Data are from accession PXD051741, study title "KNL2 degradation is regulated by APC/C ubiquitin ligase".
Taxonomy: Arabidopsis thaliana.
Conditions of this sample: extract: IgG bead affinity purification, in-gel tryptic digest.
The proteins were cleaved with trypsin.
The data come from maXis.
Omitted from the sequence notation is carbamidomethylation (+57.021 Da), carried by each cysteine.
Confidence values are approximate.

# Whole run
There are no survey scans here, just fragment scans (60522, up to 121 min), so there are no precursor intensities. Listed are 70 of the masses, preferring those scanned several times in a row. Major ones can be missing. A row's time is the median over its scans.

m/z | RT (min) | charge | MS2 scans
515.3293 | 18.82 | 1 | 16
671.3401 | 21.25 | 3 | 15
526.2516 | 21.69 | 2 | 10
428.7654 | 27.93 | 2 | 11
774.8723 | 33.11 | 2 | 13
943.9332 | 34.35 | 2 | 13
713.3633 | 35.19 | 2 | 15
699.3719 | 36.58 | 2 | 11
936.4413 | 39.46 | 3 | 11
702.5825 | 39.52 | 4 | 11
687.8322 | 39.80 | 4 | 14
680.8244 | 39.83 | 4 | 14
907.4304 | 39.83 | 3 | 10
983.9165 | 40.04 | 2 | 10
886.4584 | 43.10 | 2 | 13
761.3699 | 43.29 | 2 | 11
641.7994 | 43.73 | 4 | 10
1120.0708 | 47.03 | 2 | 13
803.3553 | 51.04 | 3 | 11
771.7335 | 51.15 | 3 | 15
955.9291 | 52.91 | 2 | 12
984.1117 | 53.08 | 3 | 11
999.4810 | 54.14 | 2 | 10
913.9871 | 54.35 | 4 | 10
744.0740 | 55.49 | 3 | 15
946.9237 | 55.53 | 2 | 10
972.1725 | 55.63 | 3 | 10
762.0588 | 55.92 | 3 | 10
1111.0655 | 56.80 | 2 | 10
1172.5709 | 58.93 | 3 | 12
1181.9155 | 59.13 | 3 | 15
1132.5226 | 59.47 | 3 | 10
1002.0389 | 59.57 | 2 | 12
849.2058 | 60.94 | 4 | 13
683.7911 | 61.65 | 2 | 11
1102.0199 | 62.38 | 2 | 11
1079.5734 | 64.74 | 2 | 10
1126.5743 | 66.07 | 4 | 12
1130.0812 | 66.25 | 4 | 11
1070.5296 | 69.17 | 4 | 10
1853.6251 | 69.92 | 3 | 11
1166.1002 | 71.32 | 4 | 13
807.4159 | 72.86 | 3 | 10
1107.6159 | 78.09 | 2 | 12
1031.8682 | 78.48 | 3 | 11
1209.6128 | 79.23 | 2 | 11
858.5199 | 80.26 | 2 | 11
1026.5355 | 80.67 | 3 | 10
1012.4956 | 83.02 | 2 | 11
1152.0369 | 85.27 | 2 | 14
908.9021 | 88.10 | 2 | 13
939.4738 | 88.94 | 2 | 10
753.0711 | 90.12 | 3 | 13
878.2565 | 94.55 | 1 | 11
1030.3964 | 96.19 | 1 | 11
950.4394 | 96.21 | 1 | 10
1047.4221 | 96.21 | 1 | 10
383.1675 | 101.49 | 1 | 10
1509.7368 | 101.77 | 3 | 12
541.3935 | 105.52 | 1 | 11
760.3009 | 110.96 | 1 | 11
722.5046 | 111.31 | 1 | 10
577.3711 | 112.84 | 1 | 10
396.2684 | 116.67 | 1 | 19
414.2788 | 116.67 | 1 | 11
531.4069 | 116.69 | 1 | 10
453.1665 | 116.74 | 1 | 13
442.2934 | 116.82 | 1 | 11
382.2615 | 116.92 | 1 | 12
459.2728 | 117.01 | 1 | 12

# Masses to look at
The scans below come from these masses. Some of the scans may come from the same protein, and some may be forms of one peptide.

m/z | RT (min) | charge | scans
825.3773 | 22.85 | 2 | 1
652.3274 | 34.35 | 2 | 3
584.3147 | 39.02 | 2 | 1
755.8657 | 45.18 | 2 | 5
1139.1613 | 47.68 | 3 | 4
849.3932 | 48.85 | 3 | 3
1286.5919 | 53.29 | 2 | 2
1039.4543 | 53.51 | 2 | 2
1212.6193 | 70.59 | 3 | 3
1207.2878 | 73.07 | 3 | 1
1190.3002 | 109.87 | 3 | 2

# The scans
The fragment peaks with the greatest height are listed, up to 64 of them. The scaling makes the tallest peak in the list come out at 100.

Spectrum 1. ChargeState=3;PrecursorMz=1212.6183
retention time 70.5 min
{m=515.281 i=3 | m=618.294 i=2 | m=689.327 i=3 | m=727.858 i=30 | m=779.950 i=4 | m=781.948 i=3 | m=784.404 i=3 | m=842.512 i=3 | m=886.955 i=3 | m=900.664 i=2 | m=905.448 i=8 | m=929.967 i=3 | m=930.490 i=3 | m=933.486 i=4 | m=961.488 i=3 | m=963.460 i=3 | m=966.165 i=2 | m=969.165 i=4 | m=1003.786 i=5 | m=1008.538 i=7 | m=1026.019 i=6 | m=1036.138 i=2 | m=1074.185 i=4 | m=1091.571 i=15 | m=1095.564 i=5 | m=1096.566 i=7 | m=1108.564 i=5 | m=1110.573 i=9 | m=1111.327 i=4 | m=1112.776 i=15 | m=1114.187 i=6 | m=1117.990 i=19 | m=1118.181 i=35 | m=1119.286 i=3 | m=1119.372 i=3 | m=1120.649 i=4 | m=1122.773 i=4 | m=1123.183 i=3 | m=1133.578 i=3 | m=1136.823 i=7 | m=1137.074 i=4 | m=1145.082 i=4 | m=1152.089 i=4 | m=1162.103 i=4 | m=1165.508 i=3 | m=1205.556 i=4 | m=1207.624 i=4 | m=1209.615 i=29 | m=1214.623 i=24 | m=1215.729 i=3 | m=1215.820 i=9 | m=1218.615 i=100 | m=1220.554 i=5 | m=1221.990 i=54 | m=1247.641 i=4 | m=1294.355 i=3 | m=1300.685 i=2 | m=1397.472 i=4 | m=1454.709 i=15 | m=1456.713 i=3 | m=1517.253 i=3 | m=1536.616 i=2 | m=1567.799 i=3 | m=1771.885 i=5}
Peak annotations:
1454.709	y13
727.858	y13²⁺
1567.799	y14
784.404	y14²⁺
1152.089	y21²⁺
1300.685	y24²⁺
689.327	b7
1771.885	b17
Peptide candidates:
- M[+15.9949]QIGSGVPYSPLSPLDIPTVIPPSDTPQSEVLER	tentative, 60%

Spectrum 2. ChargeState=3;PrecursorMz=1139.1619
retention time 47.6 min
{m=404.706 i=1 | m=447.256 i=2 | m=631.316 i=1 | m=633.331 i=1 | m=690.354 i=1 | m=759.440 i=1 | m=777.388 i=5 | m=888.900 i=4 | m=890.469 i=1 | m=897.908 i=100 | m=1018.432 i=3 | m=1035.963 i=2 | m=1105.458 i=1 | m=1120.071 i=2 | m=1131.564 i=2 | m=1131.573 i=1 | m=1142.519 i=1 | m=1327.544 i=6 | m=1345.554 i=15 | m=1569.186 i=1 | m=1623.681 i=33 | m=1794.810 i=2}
Peak annotations: no ion series assigned
Peptide candidates: none found

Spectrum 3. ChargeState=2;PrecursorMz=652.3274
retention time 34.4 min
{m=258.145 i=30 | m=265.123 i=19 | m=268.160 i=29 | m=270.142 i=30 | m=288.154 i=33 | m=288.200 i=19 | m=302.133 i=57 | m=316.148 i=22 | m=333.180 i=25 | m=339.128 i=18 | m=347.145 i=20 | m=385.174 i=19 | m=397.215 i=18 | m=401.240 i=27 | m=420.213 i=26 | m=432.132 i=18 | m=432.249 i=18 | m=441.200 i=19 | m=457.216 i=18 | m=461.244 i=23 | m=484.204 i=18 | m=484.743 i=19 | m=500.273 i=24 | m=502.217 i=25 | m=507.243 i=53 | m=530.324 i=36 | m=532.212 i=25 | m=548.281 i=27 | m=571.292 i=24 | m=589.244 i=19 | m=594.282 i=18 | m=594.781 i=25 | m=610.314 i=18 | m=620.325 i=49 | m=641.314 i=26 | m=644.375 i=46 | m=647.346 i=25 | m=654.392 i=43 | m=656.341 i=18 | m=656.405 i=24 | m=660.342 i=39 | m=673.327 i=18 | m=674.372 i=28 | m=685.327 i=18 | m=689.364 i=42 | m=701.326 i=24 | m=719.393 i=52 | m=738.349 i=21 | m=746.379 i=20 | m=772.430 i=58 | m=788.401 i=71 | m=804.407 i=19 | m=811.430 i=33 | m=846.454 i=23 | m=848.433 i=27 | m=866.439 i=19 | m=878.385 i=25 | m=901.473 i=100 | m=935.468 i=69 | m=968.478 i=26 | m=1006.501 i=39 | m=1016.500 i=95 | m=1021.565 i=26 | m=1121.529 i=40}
Peak annotations:
288.200	y2
530.324	y4
644.375	y5
772.430	y6
901.473	y7
1016.500	y8
288.154	b3
270.142	b3-H2O
385.174	b4-H2O
316.148	internal-SLD
Peptide candidates:
- SSLDEQNLELR	firm, 99%

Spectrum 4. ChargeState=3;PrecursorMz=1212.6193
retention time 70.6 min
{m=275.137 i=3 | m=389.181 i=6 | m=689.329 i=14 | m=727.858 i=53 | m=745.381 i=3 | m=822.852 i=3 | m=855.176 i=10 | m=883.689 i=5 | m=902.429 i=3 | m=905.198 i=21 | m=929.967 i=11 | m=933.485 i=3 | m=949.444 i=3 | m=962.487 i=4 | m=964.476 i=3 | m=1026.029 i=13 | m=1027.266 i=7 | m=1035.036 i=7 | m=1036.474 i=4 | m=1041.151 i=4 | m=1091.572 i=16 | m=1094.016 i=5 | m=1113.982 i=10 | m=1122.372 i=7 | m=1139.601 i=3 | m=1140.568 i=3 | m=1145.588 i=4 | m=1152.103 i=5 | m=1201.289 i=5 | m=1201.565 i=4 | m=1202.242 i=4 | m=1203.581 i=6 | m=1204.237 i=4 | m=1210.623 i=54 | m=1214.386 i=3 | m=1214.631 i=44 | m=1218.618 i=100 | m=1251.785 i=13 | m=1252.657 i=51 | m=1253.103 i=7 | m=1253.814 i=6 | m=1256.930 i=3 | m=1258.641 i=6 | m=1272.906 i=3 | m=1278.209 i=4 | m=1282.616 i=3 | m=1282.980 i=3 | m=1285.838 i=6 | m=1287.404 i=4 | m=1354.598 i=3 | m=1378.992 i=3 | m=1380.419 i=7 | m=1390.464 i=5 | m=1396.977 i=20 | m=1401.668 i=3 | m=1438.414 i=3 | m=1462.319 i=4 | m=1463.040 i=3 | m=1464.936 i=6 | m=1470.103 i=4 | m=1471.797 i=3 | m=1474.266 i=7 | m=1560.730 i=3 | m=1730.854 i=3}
Peak annotations:
727.858	y13²⁺
1152.103	y21²⁺
1474.266	y27²⁺
389.181	b3
689.329	b7
949.444	b9
1036.474	b10
Peptide candidates:
- M[+15.9949]QIGSGVPYSPLSPLDIPTVIPPSDTPQSEVLER	tentative, 60%

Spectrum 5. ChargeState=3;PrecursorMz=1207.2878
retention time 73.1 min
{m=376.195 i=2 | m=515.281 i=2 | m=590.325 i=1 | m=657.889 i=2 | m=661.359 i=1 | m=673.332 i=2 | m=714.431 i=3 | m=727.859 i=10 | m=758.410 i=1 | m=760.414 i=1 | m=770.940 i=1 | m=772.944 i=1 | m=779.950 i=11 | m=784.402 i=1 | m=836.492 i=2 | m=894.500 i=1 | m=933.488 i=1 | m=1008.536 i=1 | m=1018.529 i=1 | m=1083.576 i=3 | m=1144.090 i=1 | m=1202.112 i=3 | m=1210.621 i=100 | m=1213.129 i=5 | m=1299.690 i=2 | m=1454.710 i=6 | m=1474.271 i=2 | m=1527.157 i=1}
Peak annotations:
1454.710	y13
727.859	y13²⁺
784.402	y14²⁺
1474.271	y27²⁺
673.332	b7
Peptide candidates:
- MQIGSGVPYSPLSPLDIPTVIPPSDTPQSEVLER	tentative, 60%

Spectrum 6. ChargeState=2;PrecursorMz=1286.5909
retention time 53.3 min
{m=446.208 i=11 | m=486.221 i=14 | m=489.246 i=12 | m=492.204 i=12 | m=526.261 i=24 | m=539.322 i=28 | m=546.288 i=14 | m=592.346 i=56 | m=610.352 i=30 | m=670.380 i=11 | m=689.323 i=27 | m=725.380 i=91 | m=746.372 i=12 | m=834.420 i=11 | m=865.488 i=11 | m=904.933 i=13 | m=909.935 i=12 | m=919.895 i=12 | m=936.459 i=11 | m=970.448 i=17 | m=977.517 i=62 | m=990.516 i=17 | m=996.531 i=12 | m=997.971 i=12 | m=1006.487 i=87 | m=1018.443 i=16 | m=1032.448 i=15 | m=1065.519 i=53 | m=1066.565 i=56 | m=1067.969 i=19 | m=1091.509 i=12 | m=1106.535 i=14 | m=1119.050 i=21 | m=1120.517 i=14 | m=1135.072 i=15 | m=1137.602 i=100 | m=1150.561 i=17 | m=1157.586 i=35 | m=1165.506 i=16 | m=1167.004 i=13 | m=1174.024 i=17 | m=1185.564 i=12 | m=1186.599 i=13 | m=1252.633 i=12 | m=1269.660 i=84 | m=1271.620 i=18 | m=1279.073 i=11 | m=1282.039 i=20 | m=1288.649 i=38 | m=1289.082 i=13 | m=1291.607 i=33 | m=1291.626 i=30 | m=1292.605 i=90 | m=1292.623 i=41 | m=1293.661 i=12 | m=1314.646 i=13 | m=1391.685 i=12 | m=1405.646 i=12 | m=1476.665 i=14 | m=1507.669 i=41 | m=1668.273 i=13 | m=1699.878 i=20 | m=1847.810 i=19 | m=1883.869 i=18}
Peak annotations:
526.261	y4
689.323	y5
1018.443	y8
1507.669	y12
1847.810	y15
1067.969	y18²⁺
539.322	b6
610.352	b7
725.380	b8
1065.519	b11
1391.685	b14
1883.869	b18
592.346	b7-H2O
Peptide candidates:
- [+26.0157]-LGLGATADPNEPTQYDDVYTSYR	speculative, 30%

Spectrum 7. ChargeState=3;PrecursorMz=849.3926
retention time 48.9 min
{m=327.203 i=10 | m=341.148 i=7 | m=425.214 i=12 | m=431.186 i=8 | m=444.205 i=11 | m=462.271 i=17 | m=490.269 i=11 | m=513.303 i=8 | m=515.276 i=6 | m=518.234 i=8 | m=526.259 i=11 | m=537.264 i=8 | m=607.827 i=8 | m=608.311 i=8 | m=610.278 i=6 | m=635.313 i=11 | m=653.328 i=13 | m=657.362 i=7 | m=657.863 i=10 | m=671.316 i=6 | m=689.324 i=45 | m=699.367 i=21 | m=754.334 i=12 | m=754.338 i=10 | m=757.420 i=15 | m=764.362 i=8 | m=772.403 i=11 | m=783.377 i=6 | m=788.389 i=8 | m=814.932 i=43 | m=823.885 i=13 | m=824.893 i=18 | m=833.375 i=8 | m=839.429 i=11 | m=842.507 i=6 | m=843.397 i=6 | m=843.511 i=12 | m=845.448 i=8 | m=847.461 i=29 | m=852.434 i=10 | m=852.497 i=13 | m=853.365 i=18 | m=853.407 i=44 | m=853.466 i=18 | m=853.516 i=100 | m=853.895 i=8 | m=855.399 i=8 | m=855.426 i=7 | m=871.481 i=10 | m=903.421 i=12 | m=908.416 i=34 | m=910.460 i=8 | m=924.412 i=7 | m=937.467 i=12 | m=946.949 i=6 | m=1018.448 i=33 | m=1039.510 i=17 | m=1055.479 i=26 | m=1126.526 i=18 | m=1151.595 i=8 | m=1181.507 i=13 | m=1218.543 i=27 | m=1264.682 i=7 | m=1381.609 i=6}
Peak annotations:
425.214	y3
526.259	y4
689.324	y5
788.389	y6
903.421	y7
1018.448	y8
1181.507	y9
754.338	y12²⁺
924.412	y15²⁺
513.303	b6
699.367	b8
910.460	b10
1039.510	b11
671.316	y5-H2O
843.397	prec-H2O³⁺
341.148	internal-PNE
Peptide candidates:
- LGLGATADPNEPTQYDDVYTSYR	firm, 99%

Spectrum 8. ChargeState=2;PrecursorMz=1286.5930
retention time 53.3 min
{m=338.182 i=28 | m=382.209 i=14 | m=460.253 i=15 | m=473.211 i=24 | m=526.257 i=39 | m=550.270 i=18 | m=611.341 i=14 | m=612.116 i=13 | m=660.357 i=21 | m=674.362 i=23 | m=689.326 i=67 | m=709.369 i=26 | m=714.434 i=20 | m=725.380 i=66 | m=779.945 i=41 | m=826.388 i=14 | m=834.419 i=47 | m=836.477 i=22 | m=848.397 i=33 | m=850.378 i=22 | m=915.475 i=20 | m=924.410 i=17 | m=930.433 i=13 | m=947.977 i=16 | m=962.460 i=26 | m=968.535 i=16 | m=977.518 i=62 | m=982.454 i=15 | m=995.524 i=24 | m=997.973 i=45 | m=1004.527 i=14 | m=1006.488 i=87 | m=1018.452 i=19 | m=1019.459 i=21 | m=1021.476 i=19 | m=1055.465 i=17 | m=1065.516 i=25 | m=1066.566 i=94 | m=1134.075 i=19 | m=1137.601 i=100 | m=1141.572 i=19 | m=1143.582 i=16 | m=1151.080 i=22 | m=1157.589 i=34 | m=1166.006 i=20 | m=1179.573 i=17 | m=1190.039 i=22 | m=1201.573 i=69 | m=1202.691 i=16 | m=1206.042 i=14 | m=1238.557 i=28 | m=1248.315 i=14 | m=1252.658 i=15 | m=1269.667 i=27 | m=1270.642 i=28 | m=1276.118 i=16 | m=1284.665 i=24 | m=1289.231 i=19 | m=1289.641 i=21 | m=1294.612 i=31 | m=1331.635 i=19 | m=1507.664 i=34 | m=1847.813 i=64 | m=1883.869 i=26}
Peak annotations: no ion series assigned
Peptide candidates: none found

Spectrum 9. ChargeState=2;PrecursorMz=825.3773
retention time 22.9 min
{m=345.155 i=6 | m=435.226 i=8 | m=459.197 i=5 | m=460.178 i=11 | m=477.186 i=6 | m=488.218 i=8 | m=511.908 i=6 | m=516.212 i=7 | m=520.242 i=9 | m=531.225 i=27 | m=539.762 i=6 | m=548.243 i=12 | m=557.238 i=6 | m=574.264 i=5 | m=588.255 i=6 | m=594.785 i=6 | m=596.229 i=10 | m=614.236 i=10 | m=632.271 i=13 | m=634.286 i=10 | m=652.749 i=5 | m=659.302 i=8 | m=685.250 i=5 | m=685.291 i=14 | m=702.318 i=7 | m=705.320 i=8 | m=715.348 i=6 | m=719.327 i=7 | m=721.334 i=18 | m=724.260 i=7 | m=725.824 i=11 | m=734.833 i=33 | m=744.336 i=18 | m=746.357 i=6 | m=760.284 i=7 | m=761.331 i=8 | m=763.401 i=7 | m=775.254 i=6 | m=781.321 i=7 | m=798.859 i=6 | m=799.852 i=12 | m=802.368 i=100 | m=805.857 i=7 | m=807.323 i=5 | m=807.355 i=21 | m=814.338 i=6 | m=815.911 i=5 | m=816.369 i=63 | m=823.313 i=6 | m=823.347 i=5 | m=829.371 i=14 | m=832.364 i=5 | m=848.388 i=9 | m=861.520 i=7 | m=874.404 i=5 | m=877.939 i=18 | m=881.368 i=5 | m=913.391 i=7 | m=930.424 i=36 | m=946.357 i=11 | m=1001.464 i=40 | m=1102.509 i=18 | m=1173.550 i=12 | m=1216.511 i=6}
Peak annotations:
520.242	y4
634.286	y5
705.320	y6
802.368	y7
930.424	y8
1001.464	y9
1102.509	y10
1173.550	y11
548.243	b5
848.388	b8
913.391	y8-NH3
345.155	b3-H2O
459.197	b4-H2O
460.178	b4-NH3
531.225	b5-NH3
632.271	b6-NH3
702.318	b7-H2O
816.369	prec-H2O²⁺
Peptide candidates:
- QSFNATAQPANDETR	firm, 99%

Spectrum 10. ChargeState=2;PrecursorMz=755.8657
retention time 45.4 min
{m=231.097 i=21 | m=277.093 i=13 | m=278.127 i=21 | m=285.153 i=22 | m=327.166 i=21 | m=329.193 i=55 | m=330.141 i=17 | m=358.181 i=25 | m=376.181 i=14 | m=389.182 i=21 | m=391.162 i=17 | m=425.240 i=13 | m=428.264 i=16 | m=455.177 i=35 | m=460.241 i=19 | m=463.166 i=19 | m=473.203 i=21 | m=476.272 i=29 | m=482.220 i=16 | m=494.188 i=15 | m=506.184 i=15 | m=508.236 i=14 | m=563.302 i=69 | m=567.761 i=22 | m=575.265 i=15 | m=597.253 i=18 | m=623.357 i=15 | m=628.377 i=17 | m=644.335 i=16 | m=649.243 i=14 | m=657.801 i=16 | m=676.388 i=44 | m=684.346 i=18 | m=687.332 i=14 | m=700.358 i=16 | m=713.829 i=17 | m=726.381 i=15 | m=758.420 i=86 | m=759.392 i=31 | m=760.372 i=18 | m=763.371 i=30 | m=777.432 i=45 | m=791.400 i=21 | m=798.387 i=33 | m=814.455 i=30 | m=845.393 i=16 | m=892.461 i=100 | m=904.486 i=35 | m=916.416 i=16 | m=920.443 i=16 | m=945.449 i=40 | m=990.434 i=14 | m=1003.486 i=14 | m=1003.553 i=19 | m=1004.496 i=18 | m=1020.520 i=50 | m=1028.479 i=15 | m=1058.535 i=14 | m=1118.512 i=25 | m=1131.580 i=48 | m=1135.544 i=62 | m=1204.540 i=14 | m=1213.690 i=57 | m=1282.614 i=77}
Peak annotations:
476.272	y4
563.302	y5
676.388	y6
777.432	y7
892.461	y8
1020.520	y9
1135.544	y10
1282.614	y11
376.181	b3
1003.486	y9-NH3
1118.512	y10-NH3
473.203	b4-H2O
391.162	internal-FDQ
506.184	internal-FDQD
Peptide candidates:
- EVFDQDTISSLEK	firm, 99%

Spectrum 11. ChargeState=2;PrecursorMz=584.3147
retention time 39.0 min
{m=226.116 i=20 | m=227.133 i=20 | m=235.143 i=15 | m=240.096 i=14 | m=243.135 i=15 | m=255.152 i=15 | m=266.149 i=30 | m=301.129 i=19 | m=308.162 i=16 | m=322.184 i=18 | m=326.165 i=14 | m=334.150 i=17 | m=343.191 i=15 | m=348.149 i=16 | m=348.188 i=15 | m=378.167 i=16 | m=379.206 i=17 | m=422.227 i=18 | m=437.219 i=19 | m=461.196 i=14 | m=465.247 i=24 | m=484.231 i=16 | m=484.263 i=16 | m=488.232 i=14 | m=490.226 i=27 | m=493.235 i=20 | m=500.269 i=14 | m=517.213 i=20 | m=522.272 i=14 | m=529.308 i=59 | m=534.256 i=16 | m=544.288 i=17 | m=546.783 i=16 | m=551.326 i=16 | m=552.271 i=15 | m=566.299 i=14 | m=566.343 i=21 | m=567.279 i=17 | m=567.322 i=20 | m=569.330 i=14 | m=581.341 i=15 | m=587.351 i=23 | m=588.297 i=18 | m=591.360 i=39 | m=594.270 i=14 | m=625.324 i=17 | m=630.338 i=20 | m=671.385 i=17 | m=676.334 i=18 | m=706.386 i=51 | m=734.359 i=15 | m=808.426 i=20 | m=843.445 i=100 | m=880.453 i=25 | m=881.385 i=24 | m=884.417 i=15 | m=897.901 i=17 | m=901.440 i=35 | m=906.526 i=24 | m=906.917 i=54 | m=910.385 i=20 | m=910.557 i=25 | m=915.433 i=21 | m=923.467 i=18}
Peak annotations:
322.184	y2
379.206	y3
591.360	y5
706.386	y6
843.445	y7
422.227	y7²⁺
676.334	b6
308.162	b3-NH3
465.247	internal-IHDV
Peptide candidates:
- NPIHDVLGFR	firm, 99%

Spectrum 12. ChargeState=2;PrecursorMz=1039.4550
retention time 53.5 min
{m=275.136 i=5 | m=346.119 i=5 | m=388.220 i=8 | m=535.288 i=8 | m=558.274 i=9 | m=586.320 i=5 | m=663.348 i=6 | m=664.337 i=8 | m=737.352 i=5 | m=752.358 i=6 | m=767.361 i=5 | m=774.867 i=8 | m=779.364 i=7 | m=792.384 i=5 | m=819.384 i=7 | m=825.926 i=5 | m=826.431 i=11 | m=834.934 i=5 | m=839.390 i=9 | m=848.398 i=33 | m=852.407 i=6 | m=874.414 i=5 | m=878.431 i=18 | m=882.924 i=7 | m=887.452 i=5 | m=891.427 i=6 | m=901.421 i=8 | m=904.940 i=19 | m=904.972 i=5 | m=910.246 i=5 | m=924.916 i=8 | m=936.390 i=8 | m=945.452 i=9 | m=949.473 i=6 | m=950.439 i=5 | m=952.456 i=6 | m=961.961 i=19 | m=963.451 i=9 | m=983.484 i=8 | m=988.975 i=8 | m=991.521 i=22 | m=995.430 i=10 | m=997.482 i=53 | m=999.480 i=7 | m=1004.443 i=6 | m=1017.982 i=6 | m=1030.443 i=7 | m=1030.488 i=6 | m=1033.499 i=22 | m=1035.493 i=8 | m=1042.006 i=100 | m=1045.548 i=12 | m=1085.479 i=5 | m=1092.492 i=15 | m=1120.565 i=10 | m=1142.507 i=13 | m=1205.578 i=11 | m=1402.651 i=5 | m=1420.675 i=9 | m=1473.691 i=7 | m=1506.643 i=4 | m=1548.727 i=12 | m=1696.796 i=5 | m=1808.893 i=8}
Peak annotations:
558.274	y4
752.358	y6
995.430	y9
1142.507	y10
1402.651	y12
1473.691	y13
737.352	y13²⁺
924.916	y16²⁺
1030.443	prec-H2O²⁺
Peptide candidates:
- DNPDYAFLFGGEGHGYYR	good, 90%

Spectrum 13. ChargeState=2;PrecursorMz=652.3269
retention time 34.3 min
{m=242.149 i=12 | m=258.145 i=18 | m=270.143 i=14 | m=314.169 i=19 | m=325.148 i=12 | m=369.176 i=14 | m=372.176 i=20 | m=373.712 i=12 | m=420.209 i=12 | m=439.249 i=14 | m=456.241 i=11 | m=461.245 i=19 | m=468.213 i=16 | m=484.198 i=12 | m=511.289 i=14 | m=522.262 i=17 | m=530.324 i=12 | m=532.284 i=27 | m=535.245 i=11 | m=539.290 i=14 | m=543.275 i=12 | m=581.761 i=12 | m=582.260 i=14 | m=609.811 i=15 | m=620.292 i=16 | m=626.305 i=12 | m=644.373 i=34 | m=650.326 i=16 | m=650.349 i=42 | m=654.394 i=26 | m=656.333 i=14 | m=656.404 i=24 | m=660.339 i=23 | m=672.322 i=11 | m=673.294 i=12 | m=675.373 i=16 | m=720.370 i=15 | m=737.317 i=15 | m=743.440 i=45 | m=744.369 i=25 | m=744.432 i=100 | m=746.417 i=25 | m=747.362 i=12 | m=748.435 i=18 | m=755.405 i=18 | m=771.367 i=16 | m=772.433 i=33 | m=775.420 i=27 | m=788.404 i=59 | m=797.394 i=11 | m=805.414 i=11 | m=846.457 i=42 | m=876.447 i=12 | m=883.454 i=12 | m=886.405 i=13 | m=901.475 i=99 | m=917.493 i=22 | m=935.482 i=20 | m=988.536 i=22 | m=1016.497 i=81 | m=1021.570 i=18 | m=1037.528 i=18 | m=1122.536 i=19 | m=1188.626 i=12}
Same precursor as scan 3 and at about the same time. The peaks in common include scan 3's y4, y5, y6, y7 and y8.
Peak annotations:
530.324	y4
644.373	y5
772.433	y6
901.475	y7
1016.497	y8
755.405	y6-NH3
883.454	y7-H2O
270.143	b3-H2O
Peptide candidates:
- SSLDEQNLELR	firm, 99%
Likely interfering peptide: LAEAAATLEEGVK, 2+, precursor 651.35. Ions: b3 314.169, y7 775.420, y8 846.457, y9 917.493, y10 988.536

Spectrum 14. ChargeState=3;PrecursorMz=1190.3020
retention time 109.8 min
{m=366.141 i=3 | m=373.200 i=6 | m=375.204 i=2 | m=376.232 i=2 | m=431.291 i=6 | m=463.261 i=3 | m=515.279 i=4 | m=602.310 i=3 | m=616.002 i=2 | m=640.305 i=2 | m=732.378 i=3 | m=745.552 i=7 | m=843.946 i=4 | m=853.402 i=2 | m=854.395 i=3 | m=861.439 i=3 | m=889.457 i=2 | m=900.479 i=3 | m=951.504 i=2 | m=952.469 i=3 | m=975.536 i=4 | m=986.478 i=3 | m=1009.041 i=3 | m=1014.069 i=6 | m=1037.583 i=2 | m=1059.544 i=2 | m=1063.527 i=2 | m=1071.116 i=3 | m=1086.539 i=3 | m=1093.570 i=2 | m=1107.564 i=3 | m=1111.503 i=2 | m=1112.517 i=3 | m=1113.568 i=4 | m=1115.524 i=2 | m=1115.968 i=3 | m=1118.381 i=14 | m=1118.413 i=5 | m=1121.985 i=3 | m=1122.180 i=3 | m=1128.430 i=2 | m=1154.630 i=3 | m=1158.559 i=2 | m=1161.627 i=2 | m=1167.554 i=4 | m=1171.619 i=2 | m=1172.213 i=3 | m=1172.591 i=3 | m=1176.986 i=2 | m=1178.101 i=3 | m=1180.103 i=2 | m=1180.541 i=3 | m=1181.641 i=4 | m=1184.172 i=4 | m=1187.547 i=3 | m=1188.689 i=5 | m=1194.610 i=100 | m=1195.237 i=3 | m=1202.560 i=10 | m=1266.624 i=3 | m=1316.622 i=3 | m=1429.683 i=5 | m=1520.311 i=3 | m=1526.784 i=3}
Peak annotations:
853.402	y7
952.469	y8
1115.524	y9
1202.560	y10
1429.683	y12
1059.544	y18²⁺
1520.311	y27²⁺
1154.630	b11
1086.539	y19-NH3²⁺
Peptide candidates:
- VLESTPEVVSLLLAGLEYLINISYVDDTEVFK	good, 90%

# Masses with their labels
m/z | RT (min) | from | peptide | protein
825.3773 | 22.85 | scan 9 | QSFNATAQPANDETR | SCYL2A
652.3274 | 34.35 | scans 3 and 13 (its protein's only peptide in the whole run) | SSLDEQNLELR | HUB1 (rests on one peptide)
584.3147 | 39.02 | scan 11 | NPIHDVLGFR | GYRBM
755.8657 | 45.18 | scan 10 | EVFDQDTISSLEK | SWAP1
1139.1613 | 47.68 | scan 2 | unlabelled | -
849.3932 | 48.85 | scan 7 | LGLGATADPNEPTQYDDVYTSYR | SWAP1
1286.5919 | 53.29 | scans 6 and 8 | [+26.0157]-LGLGATADPNEPTQYDDVYTSYR (only a guess) | SWAP1, if the peptide is right
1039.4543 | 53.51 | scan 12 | DNPDYAFLFGGEGHGYYR | SWAP1
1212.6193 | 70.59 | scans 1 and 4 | M[+15.9949]QIGSGVPYSPLSPLDIPTVIPPSDTPQSEVLER (uncertain) | SWAP1, if the peptide is right
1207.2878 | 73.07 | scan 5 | MQIGSGVPYSPLSPLDIPTVIPPSDTPQSEVLER (uncertain) | SWAP1, if the peptide is right
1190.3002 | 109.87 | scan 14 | VLESTPEVVSLLLAGLEYLINISYVDDTEVFK | XPO1

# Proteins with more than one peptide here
- Scans 7, 10 and 12: 3 peptides of SUPPRESSOR-OF-WHITE-APRICOT/SURP RNA-binding domain containing protein 1 (SWAP1, O49570). These scans cover residues 154-171, 390-402 and 610-632 of its 650 residues. Scans 1, 4, 5 and 6 may belong here too.